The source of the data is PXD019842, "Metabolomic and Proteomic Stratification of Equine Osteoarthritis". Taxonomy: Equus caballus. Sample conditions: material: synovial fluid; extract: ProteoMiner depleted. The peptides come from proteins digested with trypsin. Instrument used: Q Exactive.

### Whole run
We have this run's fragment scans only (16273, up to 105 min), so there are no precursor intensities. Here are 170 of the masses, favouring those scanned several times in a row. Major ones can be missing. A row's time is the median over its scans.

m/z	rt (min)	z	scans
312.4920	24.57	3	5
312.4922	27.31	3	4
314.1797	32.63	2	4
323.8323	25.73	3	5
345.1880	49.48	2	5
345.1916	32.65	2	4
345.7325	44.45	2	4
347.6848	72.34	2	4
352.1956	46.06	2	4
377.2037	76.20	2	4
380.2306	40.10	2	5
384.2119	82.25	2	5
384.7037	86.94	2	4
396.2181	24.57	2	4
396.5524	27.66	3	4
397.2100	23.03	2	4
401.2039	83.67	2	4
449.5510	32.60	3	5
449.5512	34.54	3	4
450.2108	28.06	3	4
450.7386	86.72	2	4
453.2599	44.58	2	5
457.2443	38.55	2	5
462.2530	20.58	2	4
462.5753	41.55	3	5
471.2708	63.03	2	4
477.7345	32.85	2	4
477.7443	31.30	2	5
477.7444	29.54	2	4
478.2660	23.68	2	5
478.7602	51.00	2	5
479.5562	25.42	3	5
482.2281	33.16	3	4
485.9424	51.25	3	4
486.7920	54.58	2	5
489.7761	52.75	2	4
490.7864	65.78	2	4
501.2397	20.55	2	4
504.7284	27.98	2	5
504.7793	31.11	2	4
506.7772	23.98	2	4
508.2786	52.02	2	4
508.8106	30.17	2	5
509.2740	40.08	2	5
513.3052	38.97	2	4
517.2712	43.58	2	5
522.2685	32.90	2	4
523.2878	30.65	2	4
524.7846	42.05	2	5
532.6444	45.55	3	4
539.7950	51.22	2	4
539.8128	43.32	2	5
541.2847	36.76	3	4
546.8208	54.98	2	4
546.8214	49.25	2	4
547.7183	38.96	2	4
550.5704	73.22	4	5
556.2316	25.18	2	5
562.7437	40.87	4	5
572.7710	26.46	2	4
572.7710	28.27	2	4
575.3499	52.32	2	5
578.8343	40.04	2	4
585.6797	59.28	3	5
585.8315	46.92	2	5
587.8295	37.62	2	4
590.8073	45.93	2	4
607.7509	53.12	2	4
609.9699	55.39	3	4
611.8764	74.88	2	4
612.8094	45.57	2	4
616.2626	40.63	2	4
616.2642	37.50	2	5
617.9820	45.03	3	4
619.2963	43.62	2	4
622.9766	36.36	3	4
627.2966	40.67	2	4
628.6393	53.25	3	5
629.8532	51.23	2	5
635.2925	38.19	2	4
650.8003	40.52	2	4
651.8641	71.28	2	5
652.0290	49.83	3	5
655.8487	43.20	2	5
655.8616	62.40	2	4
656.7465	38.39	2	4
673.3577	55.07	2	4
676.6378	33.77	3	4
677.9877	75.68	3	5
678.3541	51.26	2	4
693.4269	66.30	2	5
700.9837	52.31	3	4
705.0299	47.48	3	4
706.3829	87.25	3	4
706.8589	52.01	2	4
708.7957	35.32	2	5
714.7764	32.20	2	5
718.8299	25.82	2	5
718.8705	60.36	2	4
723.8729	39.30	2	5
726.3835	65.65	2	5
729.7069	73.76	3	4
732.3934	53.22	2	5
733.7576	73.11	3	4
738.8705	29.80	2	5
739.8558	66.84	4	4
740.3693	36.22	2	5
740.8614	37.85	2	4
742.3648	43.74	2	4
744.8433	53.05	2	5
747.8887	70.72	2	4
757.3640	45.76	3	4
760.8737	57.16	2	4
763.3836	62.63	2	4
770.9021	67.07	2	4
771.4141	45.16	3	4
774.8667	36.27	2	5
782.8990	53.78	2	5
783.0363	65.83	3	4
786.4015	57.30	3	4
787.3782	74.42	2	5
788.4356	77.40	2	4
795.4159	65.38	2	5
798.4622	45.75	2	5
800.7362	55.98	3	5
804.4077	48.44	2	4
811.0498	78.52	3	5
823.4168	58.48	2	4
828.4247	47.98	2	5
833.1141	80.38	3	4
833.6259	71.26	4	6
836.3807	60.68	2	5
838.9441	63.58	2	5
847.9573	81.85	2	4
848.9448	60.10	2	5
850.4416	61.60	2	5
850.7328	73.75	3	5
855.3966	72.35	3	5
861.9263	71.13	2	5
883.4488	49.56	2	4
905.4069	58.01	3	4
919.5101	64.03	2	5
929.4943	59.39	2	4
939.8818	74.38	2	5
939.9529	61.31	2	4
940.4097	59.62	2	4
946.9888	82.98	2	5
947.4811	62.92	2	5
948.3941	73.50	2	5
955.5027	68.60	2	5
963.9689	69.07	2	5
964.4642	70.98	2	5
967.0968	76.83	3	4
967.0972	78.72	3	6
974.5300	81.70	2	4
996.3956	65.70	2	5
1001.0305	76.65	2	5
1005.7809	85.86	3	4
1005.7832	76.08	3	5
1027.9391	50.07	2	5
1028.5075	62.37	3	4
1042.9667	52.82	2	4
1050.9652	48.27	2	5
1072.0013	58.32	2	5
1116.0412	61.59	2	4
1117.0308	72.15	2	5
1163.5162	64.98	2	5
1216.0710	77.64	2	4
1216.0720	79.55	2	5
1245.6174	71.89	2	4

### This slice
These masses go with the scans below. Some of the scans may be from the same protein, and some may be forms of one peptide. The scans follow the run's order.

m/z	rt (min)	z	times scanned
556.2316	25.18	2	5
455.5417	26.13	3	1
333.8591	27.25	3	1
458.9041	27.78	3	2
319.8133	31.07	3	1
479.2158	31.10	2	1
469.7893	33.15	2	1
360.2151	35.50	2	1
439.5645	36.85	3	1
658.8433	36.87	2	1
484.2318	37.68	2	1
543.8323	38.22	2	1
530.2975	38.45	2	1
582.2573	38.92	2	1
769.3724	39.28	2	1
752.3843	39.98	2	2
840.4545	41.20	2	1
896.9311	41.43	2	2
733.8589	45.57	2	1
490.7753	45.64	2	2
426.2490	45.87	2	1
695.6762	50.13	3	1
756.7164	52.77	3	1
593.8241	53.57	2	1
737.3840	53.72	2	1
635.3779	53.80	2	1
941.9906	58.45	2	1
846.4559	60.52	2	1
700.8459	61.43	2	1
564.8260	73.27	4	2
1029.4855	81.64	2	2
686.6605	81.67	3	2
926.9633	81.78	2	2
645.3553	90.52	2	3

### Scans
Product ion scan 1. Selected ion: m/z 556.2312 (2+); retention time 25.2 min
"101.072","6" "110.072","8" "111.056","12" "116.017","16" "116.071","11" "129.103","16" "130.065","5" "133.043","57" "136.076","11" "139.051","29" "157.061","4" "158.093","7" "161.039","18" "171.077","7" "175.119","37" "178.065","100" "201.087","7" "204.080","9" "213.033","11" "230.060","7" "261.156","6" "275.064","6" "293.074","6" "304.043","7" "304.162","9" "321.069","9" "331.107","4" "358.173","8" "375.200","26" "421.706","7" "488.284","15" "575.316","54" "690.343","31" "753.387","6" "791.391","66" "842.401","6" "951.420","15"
Peak annotations: 175.119: y1+ +R; 304.162: y2+ +E; 375.200: y3+ +A; 488.284: y4+ +L; 575.316: y5+ +S; 690.343: y6+ +D; 791.391: y7+ +T; 951.420: y8+ +C[Carbamidomethyl]; 321.069: b2+ +C[Carbamidomethyl]C[Carbamidomethyl]; 158.093: y1-NH3+; 358.173: y3-NH3+; 133.043: a1+; 293.074: a2+; 201.087: internal-AE
Proposed peptide: C[Carbamidomethyl]C[Carbamidomethyl]TDSLAER - almost certain

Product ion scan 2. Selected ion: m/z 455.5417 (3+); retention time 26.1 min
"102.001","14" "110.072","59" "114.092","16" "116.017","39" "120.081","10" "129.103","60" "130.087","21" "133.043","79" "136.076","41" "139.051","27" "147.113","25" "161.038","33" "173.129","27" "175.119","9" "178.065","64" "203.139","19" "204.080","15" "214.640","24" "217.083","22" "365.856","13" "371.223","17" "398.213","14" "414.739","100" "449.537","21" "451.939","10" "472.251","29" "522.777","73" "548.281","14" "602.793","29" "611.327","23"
Peak annotations: 214.640: y3++ +RRP; 371.223: y6++ +LAE; 414.739: y7++ +S; 472.251: y8++ +D; 522.777: y9++ +T; 602.793: y10++ +C[Carbamidomethyl]; 611.327: y5-NH3+; 133.043: a1+; 449.537: p-H2O+++; 217.083: internal-TD
Proposed peptide: C[Carbamidomethyl]C[Carbamidomethyl]TDSLAERRP - almost certain

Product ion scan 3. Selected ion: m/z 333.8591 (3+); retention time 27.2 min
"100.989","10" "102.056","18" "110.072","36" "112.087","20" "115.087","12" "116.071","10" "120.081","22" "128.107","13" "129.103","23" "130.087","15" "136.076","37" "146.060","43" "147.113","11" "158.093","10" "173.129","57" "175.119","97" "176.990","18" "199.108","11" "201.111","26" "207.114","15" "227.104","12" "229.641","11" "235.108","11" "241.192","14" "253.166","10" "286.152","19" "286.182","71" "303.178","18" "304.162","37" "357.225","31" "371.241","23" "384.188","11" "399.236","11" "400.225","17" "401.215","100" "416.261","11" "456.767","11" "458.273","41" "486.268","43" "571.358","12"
Peak annotations: 175.119: y1+ +R; 304.162: y2+ +E; 401.215: y3+ +P; 201.111: y3++; 400.225: y6++ +REL; 456.767: y7++ +L; 357.225: b3+ +SLR; 486.268: b4+ +E; 158.093: y1-NH3+; 286.152: y2-H2O+; 384.188: y3-NH3+; 173.129: a2+; 458.273: a4+; 199.108: internal-PE-CO; 227.104: internal-PE; 399.236: internal-LRE; 102.056: immonium E; 112.087: immonium R-NH3
Proposed peptide: SLRELPER - almost certain

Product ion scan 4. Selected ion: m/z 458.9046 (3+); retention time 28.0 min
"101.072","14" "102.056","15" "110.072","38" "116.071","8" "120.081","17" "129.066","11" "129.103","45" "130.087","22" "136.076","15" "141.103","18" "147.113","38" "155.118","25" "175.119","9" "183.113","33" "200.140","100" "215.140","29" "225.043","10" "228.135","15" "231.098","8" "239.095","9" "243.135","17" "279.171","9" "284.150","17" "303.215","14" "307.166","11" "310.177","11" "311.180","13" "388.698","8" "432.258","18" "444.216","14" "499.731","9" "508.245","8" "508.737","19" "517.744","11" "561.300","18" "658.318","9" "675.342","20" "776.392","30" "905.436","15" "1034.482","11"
Peak annotations: nothing assigned
Proposed peptide: no confident match

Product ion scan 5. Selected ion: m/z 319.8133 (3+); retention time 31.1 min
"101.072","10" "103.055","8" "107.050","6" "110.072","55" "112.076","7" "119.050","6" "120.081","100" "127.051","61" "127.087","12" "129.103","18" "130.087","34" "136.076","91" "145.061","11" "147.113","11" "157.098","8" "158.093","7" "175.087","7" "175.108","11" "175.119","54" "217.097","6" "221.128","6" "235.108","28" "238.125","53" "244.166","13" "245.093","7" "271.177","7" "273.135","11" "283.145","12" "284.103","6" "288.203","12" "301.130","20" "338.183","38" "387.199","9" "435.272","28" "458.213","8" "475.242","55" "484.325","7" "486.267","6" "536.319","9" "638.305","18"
Peak annotations: 175.119: y1+ +R; 338.183: y2+ +Y; 475.242: y3+ +H; 238.125: y3++; 638.305: y4+ +Y; 158.093: y1-NH3+; 458.213: y3-NH3+; 145.061: a2+; 273.135: internal-YH-CO; 301.130: internal-YH; 110.072: immonium H; 120.081: immonium F; 136.076: immonium Y
Proposed peptide: GDFYHYR - highly likely

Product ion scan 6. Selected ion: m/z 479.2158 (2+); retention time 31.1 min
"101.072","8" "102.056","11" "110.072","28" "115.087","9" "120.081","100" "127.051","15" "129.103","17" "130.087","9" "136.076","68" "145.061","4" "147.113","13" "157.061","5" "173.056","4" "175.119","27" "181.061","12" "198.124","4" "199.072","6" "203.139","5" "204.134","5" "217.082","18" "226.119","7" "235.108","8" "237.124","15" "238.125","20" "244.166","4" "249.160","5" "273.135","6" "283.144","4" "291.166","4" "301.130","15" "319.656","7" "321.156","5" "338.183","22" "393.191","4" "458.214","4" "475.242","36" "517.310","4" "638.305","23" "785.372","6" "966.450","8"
The same neutral mass as scan 5, at another charge and at about the same time. Recurring here: scan 5's y1+, y2+, y3+ and y4+.
Peak annotations: 175.119: y1+ +R; 338.183: y2+ +Y; 475.242: y3+ +H; 638.305: y4+ +Y; 319.656: y4++; 785.372: y5+ +F; 393.191: y5++; 173.056: b2+ +GD; 321.156: y2-NH3+; 458.214: y3-NH3+; 145.061: a2+; 273.135: internal-YH-CO; 301.130: internal-YH; 110.072: immonium H; 120.081: immonium F; 136.076: immonium Y
Proposed peptide: GDFYHYR - almost certain

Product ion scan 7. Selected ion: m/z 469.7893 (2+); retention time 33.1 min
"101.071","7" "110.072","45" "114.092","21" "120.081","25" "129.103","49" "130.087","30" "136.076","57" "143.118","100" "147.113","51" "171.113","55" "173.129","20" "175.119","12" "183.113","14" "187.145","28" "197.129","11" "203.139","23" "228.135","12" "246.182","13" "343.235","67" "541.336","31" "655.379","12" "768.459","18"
Peak annotations: 147.113: y1+ +K; 246.182: y2+ +V; 343.235: y3+ +P; 541.336: y5+ +PT; 655.379: y6+ +N; 768.459: y7+ +L; 171.113: b2+ +AV; 129.103: y1-H2O+; 130.087: y1-NH3+; 143.118: a2+; 197.129: internal-PV; 228.135: internal-LN
Proposed peptide: AVLNPTPVK - almost certain

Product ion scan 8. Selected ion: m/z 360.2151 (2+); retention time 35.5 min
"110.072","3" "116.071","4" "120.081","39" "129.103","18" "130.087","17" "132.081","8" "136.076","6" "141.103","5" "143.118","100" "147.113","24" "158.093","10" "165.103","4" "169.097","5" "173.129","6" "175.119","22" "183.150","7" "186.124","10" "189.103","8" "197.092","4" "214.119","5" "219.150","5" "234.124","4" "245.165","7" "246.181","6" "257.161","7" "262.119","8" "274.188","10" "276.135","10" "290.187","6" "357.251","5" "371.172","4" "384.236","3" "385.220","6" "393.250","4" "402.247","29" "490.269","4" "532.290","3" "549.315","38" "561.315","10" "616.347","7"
Peak annotations: nothing assigned
Proposed peptide: no confident match

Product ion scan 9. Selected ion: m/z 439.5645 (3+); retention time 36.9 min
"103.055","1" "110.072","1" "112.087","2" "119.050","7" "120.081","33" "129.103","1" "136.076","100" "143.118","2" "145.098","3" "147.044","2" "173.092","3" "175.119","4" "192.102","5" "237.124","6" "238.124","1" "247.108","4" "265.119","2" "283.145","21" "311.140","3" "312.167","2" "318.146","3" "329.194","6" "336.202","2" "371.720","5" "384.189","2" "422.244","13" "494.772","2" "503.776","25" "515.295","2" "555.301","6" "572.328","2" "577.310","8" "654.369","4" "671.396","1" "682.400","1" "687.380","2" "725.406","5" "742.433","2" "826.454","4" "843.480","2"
Peak annotations: 175.119: y1+ +R; 329.194: y3+ +PG; 572.328: y5+ +SR; 671.396: y6+ +V; 336.202: y6++; 742.433: y7+ +A; 371.720: y7++; 843.480: y8+ +T; 422.244: y8++; 503.776: y9++ +Y; 577.310: y10++ +F; 311.140: b2+ +YF; 312.167: y3-NH3+; 555.301: y5-NH3+; 654.369: y6-NH3+; 725.406: y7-NH3+; 826.454: y8-NH3+; 494.772: y9-H2O++; 283.145: a2+; 145.098: internal-TA-CO; 173.092: internal-TA; 237.124: internal-YT-CO; 247.108: internal-YT-H2O; 265.119: internal-YT; 112.087: immonium R-NH3; 120.081: immonium F; 136.076: immonium Y
Proposed peptide: YFYTAVSRPGR - almost certain

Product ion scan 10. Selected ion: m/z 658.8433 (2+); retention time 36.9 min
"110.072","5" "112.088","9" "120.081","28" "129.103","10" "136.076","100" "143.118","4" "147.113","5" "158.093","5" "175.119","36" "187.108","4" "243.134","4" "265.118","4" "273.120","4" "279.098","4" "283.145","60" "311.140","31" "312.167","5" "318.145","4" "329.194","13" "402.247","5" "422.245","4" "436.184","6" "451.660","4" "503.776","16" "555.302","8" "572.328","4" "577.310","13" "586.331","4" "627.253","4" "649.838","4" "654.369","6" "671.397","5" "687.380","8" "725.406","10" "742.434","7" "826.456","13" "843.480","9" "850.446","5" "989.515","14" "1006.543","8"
The same neutral mass as scan 9, at another charge and at about the same time. The peaks in common include that scan's y3+, y5+, y6+, y7+, y8+, y8++, y9++ and y10++.
Peak annotations: 175.119: y1+ +R; 329.194: y3+ +PG; 572.328: y5+ +SR; 671.397: y6+ +V; 742.434: y7+ +A; 843.480: y8+ +T; 422.245: y8++; 1006.543: y9+ +Y; 503.776: y9++; 577.310: y10++ +F; 311.140: b2+ +YF; 158.093: y1-NH3+; 312.167: y3-NH3+; 555.302: y5-NH3+; 654.369: y6-NH3+; 725.406: y7-NH3+; 826.456: y8-NH3+; 989.515: y9-NH3+; 283.145: a2+; 649.838: p-H2O++; 187.108: internal-VS; 265.118: internal-YT; 112.088: immonium R-NH3; 120.081: immonium F; 136.076: immonium Y
Proposed peptide: YFYTAVSRPGR - almost certain

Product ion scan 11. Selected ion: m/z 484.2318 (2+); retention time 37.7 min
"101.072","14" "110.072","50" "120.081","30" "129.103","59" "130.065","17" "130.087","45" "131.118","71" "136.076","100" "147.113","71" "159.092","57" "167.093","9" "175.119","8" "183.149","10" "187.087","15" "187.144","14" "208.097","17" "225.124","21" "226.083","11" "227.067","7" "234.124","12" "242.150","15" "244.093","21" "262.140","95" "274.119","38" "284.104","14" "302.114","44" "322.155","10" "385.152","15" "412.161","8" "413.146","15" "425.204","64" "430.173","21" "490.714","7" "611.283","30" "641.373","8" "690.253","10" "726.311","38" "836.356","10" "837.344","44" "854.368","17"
Peak annotations: 147.113: y1+ +K; 262.140: y2+ +D; 425.204: y3+ +Y; 611.283: y4+ +W; 726.311: y5+ +D; 854.368: y6+ +Q; 242.150: b2+ +IQ; 129.103: y1-H2O+; 130.087: y1-NH3+; 836.356: y6-H2O+; 837.344: y6-NH3+; 225.124: b2-NH3+; 244.093: internal-QD; 274.119: internal-DW-CO; 302.114: internal-DW; 430.173: internal-QDW; 101.072: immonium Q; 136.076: immonium Y; 159.092: immonium W
Proposed peptide: IQDWYDK - almost certain

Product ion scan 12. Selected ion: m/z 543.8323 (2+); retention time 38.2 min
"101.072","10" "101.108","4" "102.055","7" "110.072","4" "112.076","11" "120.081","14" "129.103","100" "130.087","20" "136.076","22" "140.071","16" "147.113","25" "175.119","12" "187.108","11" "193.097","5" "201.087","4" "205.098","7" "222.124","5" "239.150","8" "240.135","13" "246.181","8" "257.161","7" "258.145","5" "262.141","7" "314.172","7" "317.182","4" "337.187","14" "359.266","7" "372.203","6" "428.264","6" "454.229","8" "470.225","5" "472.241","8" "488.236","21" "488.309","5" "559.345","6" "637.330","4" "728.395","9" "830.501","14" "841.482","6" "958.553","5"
Peak annotations: 147.113: y1+ +K; 246.181: y2+ +V; 359.266: y3+ +L; 488.309: y4+ +E; 559.345: y5+ +A; 830.501: y8+ +SAL; 958.553: y9+ +Q; 257.161: b2+ +KQ; 728.395: b7+; 841.482: b8+ +L; 129.103: y1-H2O+; 130.087: y1-NH3+; 239.150: b2-H2O+; 240.135: b2-NH3+; 101.108: a1+; 314.172: internal-LAE; 101.072: immonium Q; 102.055: immonium E
Proposed peptide: KQSALAELVK - almost certain

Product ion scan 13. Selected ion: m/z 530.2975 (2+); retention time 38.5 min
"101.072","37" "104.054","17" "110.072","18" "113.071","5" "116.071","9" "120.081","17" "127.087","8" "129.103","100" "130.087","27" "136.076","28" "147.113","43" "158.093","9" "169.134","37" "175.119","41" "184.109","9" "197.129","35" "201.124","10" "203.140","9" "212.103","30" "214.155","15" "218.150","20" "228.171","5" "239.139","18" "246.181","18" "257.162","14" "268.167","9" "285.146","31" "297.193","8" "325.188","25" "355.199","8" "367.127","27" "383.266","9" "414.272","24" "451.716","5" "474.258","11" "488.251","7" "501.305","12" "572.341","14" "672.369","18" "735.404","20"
Peak annotations: 147.113: y1+ +K; 218.150: y2+ +A; 414.272: y4+ +PV; 501.305: y5+ +S; 572.341: y6+ +A; 735.404: y7+ +Y; 197.129: b2+ +[Delta:H(2)C(2)]-LG; 325.188: b3+ +Q; 488.251: b4+ +Y; 129.103: y1-H2O+; 130.087: y1-NH3+; 201.124: y2-NH3+; 169.134: a2+; 297.193: a3+; 268.167: internal-PVA; 355.199: internal-ASPV; 101.072: immonium Q; 136.076: immonium Y
Proposed peptide: [Delta:H(2)C(2)]-LGQYASPVAK - highly likely

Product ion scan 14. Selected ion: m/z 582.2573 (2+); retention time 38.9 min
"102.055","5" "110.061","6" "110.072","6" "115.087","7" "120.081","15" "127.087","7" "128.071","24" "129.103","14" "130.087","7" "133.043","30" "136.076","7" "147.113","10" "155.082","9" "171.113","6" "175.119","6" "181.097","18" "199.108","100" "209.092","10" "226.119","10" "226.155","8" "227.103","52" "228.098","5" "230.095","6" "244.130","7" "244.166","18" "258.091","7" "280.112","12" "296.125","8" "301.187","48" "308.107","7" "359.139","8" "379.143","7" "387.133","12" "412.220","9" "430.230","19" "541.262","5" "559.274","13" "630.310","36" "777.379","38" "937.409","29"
Peak annotations: 147.113: y1+ +K; 244.166: y2+ +P; 301.187: y3+ +G; 430.230: y4+ +E; 559.274: y5+ +E; 630.310: y6+ +A; 777.379: y7+ +F; 937.409: y8+ +C[Carbamidomethyl]; 227.103: b2+ +[Delta:H(2)C(2)]-EA; 387.133: b3+ +C[Carbamidomethyl]; 129.103: y1-H2O+; 130.087: y1-NH3+; 226.155: y2-H2O+; 412.220: y4-H2O+; 541.262: y5-H2O+; 209.092: b2-H2O+; 128.071: a1+; 199.108: a2+; 359.139: a3+; 127.087: internal-GP-CO; 155.082: internal-GP; 280.112: internal-C[Carbamidomethyl]F-CO; 308.107: internal-C[Carbamidomethyl]F; 379.143: internal-AC[Carbamidomethyl]F; 102.055: immonium E; 120.081: immonium F; 133.043: immonium C(cam)
Proposed peptide: [Delta:H(2)C(2)]-EAC[Carbamidomethyl]FAEEGPK - highly likely

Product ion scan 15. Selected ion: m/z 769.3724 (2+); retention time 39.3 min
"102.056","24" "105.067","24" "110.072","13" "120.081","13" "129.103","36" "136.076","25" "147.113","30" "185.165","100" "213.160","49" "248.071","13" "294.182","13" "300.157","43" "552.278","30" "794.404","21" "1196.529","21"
Peak annotations: 147.113: y1+ +K; 294.182: y2+ +F; 552.278: y5+ +NGS; 794.404: y7+ +LE; 1196.529: y10+ +NC[Carbamidomethyl]Q; 213.160: b2+ +LV; 129.103: y1-H2O+; 185.165: a2+; 102.056: immonium E; 120.081: immonium F
Proposed peptide: LVENC[Carbamidomethyl]QLENGSFK - almost certain

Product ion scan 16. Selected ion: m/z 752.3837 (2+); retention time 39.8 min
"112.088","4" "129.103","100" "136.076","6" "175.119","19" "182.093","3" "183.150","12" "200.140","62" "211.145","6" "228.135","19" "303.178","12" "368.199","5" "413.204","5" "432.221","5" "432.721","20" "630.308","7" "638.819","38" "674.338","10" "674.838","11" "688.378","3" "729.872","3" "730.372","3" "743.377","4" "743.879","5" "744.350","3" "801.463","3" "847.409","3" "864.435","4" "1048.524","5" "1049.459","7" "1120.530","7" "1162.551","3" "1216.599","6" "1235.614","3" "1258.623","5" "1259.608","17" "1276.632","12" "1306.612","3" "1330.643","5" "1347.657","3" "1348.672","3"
Peak annotations: 175.119: y1+ +R; 303.178: y3+ +GA; 432.221: y4+ +E; 368.199: y6++ +FR; 864.435: y7+ +E; 432.721: y7++; 1276.632: y11+; 638.819: y11++; 1347.657: y12+ +A; 674.338: y12++; 228.135: b2+ +[Carbamidomethyl]-VA; 847.409: y7-NH3+; 1049.459: y9-NH3+; 1162.551: y10-NH3+; 1259.608: y11-NH3+; 630.308: y11-NH3++; 1330.643: y12-NH3+; 129.103: a1+; 200.140: a2+; 743.377: p-H2O++; 183.150: internal-PL-CO; 211.145: internal-PL; 413.204: internal-PLSD; 112.088: immonium R-NH3; 674.838: y12++ isotope; 743.879: p-H2O++ isotope; 1348.672: y12+ isotope
Proposed peptide: [Carbamidomethyl]-VAPLSDEFREGAR - highly likely

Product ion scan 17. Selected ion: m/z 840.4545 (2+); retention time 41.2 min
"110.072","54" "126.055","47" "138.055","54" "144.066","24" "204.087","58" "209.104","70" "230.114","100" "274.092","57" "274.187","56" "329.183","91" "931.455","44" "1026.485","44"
Peak annotations: 1026.485: y10+; 230.114: b2+ +TQ; 329.183: b3+ +V; 110.072: immonium H
Proposed peptide: TQVLLVGAPTHDDVSK - about even

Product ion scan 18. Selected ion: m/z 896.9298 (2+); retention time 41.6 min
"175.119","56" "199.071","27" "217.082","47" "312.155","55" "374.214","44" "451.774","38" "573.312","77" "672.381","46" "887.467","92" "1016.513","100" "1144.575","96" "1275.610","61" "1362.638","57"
Peak annotations: 175.119: y1+ +R; 374.214: y3+ +QA; 573.312: y5+ +AQ; 672.381: y6+ +V; 887.467: y8+ +SQ; 1016.513: y9+ +E; 1144.575: y10+ +Q; 1275.610: y11+ +M; 1362.638: y12+ +S; 217.082: b2+ +DT; 199.071: b2-H2O+; 312.155: b3-H2O+
Proposed peptide: DTLTSMQESQVAQQAR - almost certain

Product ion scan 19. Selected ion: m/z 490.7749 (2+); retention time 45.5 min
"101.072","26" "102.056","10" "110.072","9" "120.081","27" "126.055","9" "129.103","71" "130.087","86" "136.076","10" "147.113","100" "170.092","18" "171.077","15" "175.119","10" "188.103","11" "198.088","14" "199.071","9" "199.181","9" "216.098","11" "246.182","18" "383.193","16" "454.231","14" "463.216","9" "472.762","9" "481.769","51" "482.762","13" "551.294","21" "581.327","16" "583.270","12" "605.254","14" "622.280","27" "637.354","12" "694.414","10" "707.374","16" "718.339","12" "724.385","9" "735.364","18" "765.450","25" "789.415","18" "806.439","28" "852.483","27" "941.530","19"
Against scan 12, the neutral mass is about 106.11 Da lighter. Shared peaks include scan 12's y1+ and y2+. Shifted by that mass: that scan's b7+ to 622.280 (b6+ here), b8+ to 735.364 (b7+ here).
Peak annotations: 147.113: y1+ +K; 246.182: y2+ +V; 581.327: y5+ +AE[Cation:Na]L; 694.414: y6+ +L; 765.450: y7+ +A; 852.483: y8+ +S; 216.098: b2+ +QS; 622.280: b6+; 735.364: b7+ +L; 129.103: y1-H2O+; 130.087: y1-NH3+; 198.088: b2-H2O+; 199.071: b2-NH3+; 383.193: b4-NH3+; 454.231: b5-NH3+; 605.254: b6-NH3+; 718.339: b7-NH3+; 101.072: a1+; 188.103: a2+; 707.374: a7+; 481.769: p-H2O++
Proposed peptide: QSALAELVK and a sodium ion in place of a proton (+21.982 Da), position not fixed by the fragments - highly likely

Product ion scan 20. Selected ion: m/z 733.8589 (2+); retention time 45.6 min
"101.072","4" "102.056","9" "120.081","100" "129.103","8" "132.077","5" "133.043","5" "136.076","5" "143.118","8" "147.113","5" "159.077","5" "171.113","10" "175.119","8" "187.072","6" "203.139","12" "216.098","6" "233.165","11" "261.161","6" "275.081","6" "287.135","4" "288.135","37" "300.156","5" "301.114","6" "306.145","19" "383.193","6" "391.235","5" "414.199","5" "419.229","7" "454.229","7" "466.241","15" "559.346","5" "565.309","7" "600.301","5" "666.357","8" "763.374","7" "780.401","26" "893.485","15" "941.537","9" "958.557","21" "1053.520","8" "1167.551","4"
Peak annotations: 175.119: y1+ +R; 466.241: y4+ +GSF; 565.309: y5+ +V; 666.357: y6+ +T; 780.401: y7+ +N; 893.485: y8+ +I; 1053.520: y9+ +C[Carbamidomethyl]; 1167.551: y10+ +N; 171.113: b2+ +LG; 300.156: b3+ +E; 414.199: b4+ +N; 763.374: y7-NH3+; 143.118: a2+; 159.077: internal-GE-CO; 187.072: internal-GE; 216.098: internal-NT; 275.081: internal-NC[Carbamidomethyl]; 301.114: internal-GEN; 102.056: immonium E; 120.081: immonium F; 133.043: immonium C(cam)
Proposed peptide: LGENC[Carbamidomethyl]INTVGSFR - almost certain

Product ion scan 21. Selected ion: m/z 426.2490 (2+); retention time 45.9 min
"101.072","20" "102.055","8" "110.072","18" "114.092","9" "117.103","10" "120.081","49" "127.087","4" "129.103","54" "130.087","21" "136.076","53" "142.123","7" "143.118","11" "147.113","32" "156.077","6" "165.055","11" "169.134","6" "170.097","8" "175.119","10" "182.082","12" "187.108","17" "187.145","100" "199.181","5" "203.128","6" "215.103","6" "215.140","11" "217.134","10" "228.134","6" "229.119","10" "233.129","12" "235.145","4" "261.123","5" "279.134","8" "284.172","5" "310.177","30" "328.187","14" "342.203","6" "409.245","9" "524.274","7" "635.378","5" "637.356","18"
Peak annotations: 147.113: y1+ +K; 310.177: y2+ +Y; 409.245: y3+ +V; 524.274: y4+ +D; 637.356: y5+ +L; 215.140: b2+ +TL; 129.103: y1-H2O+; 130.087: y1-NH3+; 187.145: a2+; 187.108: internal-DV-CO; 215.103: internal-DV; 229.119: internal-LD; 328.187: internal-LDV; 342.203: internal-LLD; 136.076: immonium Y
Proposed peptide: TLLDVYK - almost certain

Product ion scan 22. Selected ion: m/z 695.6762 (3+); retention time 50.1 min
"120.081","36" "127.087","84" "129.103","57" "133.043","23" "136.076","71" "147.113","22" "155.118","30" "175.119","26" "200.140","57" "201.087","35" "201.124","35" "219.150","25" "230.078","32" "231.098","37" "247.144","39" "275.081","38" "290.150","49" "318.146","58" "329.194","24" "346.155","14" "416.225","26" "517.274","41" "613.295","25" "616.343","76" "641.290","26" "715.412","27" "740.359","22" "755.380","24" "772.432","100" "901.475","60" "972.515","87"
Peak annotations: 175.119: y1+ +R; 329.194: y3+ +GP; 416.225: y4+ +S; 517.274: y5+ +T; 616.343: y6+ +V; 715.412: y7+ +V; 772.432: y8+ +G; 901.475: y9+ +E; 972.515: y10+ +A; 230.078: b2+ +[Carbamidomethyl]-GD; 641.290: b7+; 740.359: b8+ +V; 613.295: a7+; 201.087: internal-AE; 201.124: internal-VT; 275.081: internal-C[Carbamidomethyl]GG; 133.043: immonium C(cam)
Proposed peptide: [Carbamidomethyl]-GDSGGPLVC[Carbamidomethyl]GGVAEGVVTSGPR - more likely than not

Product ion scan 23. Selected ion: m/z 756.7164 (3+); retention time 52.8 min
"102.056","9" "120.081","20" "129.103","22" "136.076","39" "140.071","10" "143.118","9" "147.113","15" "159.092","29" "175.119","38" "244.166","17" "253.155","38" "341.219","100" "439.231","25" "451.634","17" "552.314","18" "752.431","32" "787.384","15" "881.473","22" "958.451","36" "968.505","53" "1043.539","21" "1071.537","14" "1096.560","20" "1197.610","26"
Peak annotations: 175.119: y1+ +R; 439.231: y3+ +TY; 552.314: y4+ +I; 752.431: y6+ +SI; 881.473: y7+ +E; 968.505: y8+ +S; 1096.560: y9+ +Q; 1197.610: y10+ +T; 787.384: b8+; 958.451: b11+ +GGG; 1071.537: b12+ +L; 120.081: b2-NH3++; 1043.539: a12+; 102.056: immonium E; 136.076: immonium Y; 159.092: immonium W
Proposed peptide: VRGGSSGWGGGLTQSESIITYR - highly likely

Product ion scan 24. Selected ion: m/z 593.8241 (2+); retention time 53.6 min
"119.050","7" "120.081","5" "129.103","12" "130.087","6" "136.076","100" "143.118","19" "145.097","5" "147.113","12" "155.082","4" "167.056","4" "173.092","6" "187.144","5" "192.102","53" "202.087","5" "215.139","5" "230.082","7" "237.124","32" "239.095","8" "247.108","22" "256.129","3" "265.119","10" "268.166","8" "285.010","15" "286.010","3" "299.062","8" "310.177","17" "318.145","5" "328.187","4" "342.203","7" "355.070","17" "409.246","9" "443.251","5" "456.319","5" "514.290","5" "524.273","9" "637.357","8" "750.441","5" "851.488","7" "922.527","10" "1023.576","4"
Compared with scan 21, this peptide measures about 335.15 Da heavier. The peaks in common include scan 21's y1+, y2+, y3+, y4+ and y5+.
Peak annotations: 147.113: y1+ +K; 310.177: y2+ +Y; 409.246: y3+ +V; 524.273: y4+ +D; 637.357: y5+ +L; 750.441: y6+ +L; 851.488: y7+ +T; 922.527: y8+ +A; 1023.576: y9+ +T; 265.119: b2+ +YT; 129.103: y1-H2O+; 130.087: y1-NH3+; 247.108: b2-H2O+; 318.145: b3-H2O+; 237.124: a2+; 145.097: internal-TA-CO; 155.082: internal-TA-H2O; 173.092: internal-TA; 187.144: internal-TL-CO; 215.139: internal-TL; 328.187: internal-LDV; 342.203: internal-LLD; 443.251: internal-TLLD; 136.076: immonium Y
Proposed peptide: YTATLLDVYK - almost certain

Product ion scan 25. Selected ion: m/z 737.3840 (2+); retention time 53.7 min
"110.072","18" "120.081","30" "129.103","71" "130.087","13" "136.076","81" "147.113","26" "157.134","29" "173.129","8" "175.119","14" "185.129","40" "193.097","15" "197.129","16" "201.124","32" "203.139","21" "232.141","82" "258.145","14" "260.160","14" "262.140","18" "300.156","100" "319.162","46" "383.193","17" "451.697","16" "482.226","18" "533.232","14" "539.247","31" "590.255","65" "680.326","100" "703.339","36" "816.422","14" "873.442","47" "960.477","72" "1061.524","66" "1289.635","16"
Peak annotations: 175.119: y1+ +R; 232.141: y2+ +G; 533.232: y5+ +GED; 590.255: y6+ +G; 703.339: y7+ +I; 816.422: y8+ +L; 873.442: y9+ +G; 960.477: y10+ +S; 1061.524: y11+ +T; 1289.635: y13+ +DL; 185.129: b2+ +IA; 300.156: b3+ +D; 157.134: a2+; 258.145: internal-SGL
Proposed peptide: IADLTSGLIGGEDGR - almost certain

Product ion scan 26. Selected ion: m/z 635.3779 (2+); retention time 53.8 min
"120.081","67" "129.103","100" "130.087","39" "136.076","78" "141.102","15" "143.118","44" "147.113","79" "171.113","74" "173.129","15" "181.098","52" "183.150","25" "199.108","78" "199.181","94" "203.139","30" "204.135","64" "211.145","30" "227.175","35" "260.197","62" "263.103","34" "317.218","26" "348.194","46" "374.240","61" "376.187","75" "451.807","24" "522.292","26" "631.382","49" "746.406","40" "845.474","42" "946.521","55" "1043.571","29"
Peak annotations: nothing assigned
Proposed peptide: none found

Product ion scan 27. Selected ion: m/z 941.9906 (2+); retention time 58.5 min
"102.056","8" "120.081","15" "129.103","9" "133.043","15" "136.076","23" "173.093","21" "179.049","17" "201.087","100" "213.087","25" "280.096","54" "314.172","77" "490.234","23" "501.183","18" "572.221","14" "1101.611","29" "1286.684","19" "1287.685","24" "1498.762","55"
Peak annotations: 179.049: y1+ +C[Carbamidomethyl]; 280.096: y2+ +T; 490.234: y4+ +PI; 1101.611: y10+; 1286.684: y12+ +GQ; 1498.762: y14+ +PD; 201.087: b2+ +AE; 314.172: b3+ +L; 173.093: a2+; 213.087: internal-PD; 102.056: immonium E; 133.043: immonium C(cam); 1287.685: y12+ isotope
Proposed peptide: AELAPDGQGATLRIPITC[Carbamidomethyl] - highly likely

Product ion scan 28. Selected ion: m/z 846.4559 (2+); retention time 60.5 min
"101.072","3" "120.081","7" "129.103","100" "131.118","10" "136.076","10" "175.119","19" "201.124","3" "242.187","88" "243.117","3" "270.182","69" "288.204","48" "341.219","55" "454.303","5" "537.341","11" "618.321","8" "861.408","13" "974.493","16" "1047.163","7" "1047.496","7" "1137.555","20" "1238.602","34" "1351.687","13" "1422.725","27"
Peak annotations: 175.119: y1+ +R; 288.204: y2+ +L; 618.321: y5+ +SQD; 861.408: y7+ +NE; 974.493: y8+ +L; 1137.555: y9+ +Y; 1238.602: y10+ +T; 1351.687: y11+ +I; 1422.725: y12+ +A; 270.182: b2+ +[Carbamidomethyl]-VL; 341.219: b3+ +A; 454.303: b4+ +I; 537.341: b5-H2O+; 129.103: a1+; 242.187: a2+; 101.072: immonium Q; 136.076: immonium Y
Proposed peptide: [Carbamidomethyl]-VLAITYLNESQDLR - more likely than not

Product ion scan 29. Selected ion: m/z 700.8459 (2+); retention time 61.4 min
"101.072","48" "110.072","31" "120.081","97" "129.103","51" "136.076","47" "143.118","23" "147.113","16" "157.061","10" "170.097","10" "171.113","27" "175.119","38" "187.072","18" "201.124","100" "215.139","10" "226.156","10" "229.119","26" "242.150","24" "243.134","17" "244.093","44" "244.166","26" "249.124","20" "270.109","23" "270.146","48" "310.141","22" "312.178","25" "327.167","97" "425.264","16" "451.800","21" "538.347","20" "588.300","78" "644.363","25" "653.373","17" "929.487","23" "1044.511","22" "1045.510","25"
Peak annotations: 175.119: y1+ +R; 312.178: y2+ +H; 425.264: y3+ +L; 538.347: y4+ +I; 653.373: y5+ +D; 929.487: y7+ +FE; 1044.511: y8+ +D; 229.119: b2+ +DL; 201.124: a2+; 101.072: immonium Q; 110.072: immonium H; 120.081: immonium F; 1045.510: y8+ isotope
Proposed peptide: DLQDFEDILHR - almost certain

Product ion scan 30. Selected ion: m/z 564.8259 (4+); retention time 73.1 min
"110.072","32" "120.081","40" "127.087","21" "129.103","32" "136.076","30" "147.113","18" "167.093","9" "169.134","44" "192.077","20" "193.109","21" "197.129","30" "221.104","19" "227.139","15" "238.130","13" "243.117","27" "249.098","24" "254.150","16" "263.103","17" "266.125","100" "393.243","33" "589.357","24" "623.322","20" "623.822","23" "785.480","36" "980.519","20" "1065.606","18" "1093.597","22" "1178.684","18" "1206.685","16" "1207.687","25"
Peak annotations: nothing assigned
Proposed peptide: unknown

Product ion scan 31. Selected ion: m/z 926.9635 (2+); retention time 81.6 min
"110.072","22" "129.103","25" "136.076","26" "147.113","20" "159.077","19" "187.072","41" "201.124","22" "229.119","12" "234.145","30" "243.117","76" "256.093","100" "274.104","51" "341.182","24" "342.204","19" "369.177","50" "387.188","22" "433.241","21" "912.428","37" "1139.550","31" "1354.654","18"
Peak annotations: 147.113: y1+ +K; 234.145: y2+ +S; 433.241: y4+ +QA; 912.428: y8+; 1139.550: y10+ +VQ; 187.072: b2+ +DA; 274.104: b3+ +S; 387.188: b4+ +L; 129.103: y1-H2O+; 256.093: b3-H2O+; 369.177: b4-H2O+; 159.077: a2+; 201.124: internal-SL; 229.119: internal-LD; 342.204: internal-LLD; 136.076: immonium Y
Proposed peptide: DASLLDVVQGYMQQASK - almost certain

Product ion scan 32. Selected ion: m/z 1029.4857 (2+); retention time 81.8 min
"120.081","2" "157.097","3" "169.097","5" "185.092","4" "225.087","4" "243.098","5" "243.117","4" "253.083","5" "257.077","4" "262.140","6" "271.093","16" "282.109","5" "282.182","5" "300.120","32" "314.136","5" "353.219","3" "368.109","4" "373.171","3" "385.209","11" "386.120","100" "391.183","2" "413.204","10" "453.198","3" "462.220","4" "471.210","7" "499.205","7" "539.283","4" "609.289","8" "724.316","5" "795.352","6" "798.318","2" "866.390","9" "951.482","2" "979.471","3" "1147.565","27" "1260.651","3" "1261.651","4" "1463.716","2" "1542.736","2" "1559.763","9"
Peak annotations: 262.140: y2+ +DK; 391.183: y3+ +E; 462.220: y4+ +A; 609.289: y5+ +F; 724.316: y6+ +D; 795.352: y7+ +A; 866.390: y8+ +A; 979.471: y9+ +L; 1147.565: y11+ +PA; 1260.651: y12+ +L; 1559.763: y15+ +PSD; 271.093: b2+ +[Delta:H(2)C(2)]-ED; 386.120: b3+ +D; 499.205: b4+ +L; 798.318: b7+ +PSD; 373.171: y3-H2O+; 1542.736: y15-NH3+; 253.083: b2-H2O+; 368.109: b3-H2O+; 243.098: a2+; 471.210: a4+; 157.097: internal-PS-CO; 169.097: internal-PA; 185.092: internal-PS; 282.109: internal-PSD-H2O; 282.182: internal-LPA; 300.120: internal-PSD; 353.219: internal-PALA; 413.204: internal-DLPS; 539.283: internal-PALAAD; 120.081: immonium F
Proposed peptide: [Delta:H(2)C(2)]-EDDLPSDLPALAADFAEDK - highly likely

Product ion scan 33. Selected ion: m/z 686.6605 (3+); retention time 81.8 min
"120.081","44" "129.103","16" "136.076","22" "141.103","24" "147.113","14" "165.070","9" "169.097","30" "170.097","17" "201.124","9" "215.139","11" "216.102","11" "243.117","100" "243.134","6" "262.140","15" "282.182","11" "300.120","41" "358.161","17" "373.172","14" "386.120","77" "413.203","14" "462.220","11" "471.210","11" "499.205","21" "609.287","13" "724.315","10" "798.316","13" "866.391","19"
The same neutral mass as scan 32, at another charge and at about the same time. Recurring here: that scan's b3+, b4+, b7+, y2+, y4+, y5+, y6+ and y8+.
Peak annotations: 147.113: y1+ +K; 262.140: y2+ +D; 462.220: y4+ +AE; 609.287: y5+ +F; 724.315: y6+ +D; 866.391: y8+ +AA; 386.120: b3+ +[Delta:H(2)C(2)]-EDD; 499.205: b4+ +L; 798.316: b7+ +PSD; 129.103: y1-H2O+; 373.172: y3-H2O+; 471.210: a4+; 141.103: internal-PA-CO; 169.097: internal-PA; 282.182: internal-LPA; 300.120: internal-PSD; 413.203: internal-DLPS; 120.081: immonium F
Proposed peptide: [Delta:H(2)C(2)]-EDDLPSDLPALAADFAEDK - highly likely

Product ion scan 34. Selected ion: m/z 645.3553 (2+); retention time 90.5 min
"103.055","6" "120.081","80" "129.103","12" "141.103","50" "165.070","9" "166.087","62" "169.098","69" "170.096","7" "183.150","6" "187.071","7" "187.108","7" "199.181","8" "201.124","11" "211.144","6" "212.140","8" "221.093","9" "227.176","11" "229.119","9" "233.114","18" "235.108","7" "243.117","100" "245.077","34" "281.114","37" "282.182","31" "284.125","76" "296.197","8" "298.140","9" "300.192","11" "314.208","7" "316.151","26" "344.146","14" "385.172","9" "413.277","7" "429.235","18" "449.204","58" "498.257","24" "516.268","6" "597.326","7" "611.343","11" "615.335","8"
Peak annotations: 166.087: y1+ +F; 281.114: y2+ +D; 449.204: y4+ +PA; 187.108: b2+ +VS; 300.192: b3+ +L; 413.277: b4+ +L; 615.335: b6+ +SD; 169.098: b2-H2O+; 282.182: b3-H2O+; 597.326: b6-H2O+; 183.150: internal-LP-CO; 187.071: internal-AD; 199.181: internal-LL-CO; 201.124: internal-SL; 211.144: internal-LP; 227.176: internal-LL; 229.119: internal-DL; 284.125: internal-PAD; 296.197: internal-SLL-H2O; 298.140: internal-LSD-H2O; 314.208: internal-SLL; 316.151: internal-LSD; 429.235: internal-LLSD; 120.081: immonium F
Proposed peptide: VSLLSDLLPADF - almost certain

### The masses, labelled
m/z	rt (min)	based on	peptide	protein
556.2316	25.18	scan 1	C[Carbamidomethyl]C[Carbamidomethyl]TDSLAER	ALB
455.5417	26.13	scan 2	C[Carbamidomethyl]C[Carbamidomethyl]TDSLAERRP	ALB
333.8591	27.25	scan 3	SLRELPER	C8A
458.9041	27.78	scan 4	unknown	-
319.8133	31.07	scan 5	GDFYHYR	Complement C5 (A0A9L0RMF3)
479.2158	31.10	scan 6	GDFYHYR	Complement C5 (A0A9L0RMF3)
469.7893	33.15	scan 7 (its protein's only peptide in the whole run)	AVLNPTPVK	RHOG (rests on one peptide)
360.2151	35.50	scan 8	unknown	-
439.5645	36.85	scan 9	YFYTAVSRPGR	Butyrophilin subfamily 1 member A1-like (A0A5F5PI45)
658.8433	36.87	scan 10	YFYTAVSRPGR	Butyrophilin subfamily 1 member A1-like (A0A5F5PI45)
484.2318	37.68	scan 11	IQDWYDK	KRT9 of Homo sapiens (or a close relative), a contaminant
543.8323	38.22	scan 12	KQSALAELVK	ALB
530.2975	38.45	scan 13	[Delta:H(2)C(2)]-LGQYASPVAK	C4a anaphylatoxin (A0A9L0R7H5)
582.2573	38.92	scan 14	[Delta:H(2)C(2)]-EAC[Carbamidomethyl]FAEEGPK	ALB
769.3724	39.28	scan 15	LVENC[Carbamidomethyl]QLENGSFK	Complement C5 (A0A9L0RMF3)
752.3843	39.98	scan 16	[Carbamidomethyl]-VAPLSDEFREGAR	APOA1
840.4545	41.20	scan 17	TQVLLVGAPTHDDVSK (uncertain)	GPLD1, if the peptide is right
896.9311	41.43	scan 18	DTLTSMQESQVAQQAR	APOC3
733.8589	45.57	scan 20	LGENC[Carbamidomethyl]INTVGSFR	FBLN1
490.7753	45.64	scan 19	QSALAELVK, carrying a sodium ion in place of a proton (+21.982 Da) at an undetermined site	ALB
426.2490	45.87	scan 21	TLLDVYK	Complement C5 (A0A9L0RMF3)
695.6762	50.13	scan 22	[Carbamidomethyl]-GDSGGPLVC[Carbamidomethyl]GGVAEGVVTSGPR (uncertain)	Complement factor D (A0A3Q2LBP6), if the peptide is right
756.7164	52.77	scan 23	VRGGSSGWGGGLTQSESIITYR	C8A
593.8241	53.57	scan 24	YTATLLDVYK	Complement C5 (A0A9L0RMF3)
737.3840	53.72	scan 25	IADLTSGLIGGEDGR	GPLD1
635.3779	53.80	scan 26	unknown	-
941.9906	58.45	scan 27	AELAPDGQGATLRIPITC[Carbamidomethyl]	BPIFA2
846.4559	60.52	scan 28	[Carbamidomethyl]-VLAITYLNESQDLR (uncertain)	hrg, if the peptide is right
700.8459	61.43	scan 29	DLQDFEDILHR	FGG
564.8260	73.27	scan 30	unknown	-
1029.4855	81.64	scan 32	[Delta:H(2)C(2)]-EDDLPSDLPALAADFAEDK	ALB
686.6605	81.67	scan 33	[Delta:H(2)C(2)]-EDDLPSDLPALAADFAEDK	ALB
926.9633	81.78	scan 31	DASLLDVVQGYMQQASK	APOC3
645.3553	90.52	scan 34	VSLLSDLLPADF	FGA

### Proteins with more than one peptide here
- Scans 1, 2, 12, 14, 19, 32 and 33: 6 peptides of Albumin (ALB, P35747). These scans cover residues 318-336, 499-509, 548-557 and 588-597 of its 607 residues.
- Scans 3 and 23: 2 peptides of Complement C8 alpha chain (C8A, A0A5F5PQS3). These scans cover residues 320-327 and 428-449 of its 589 residues.
- Scans 5, 6, 15, 21 and 24: 4 peptides of Complement C5 (C5, A0A9L0RMF3). These scans cover residues 1107-1119, 1321-1327 and 1577-1586 of its 1679 residues.
- Scans 18 and 31: 2 peptides of Apolipoprotein C-III (APOC3, P0DN28). These scans cover residues 23-39 and 43-58 of its 97 residues.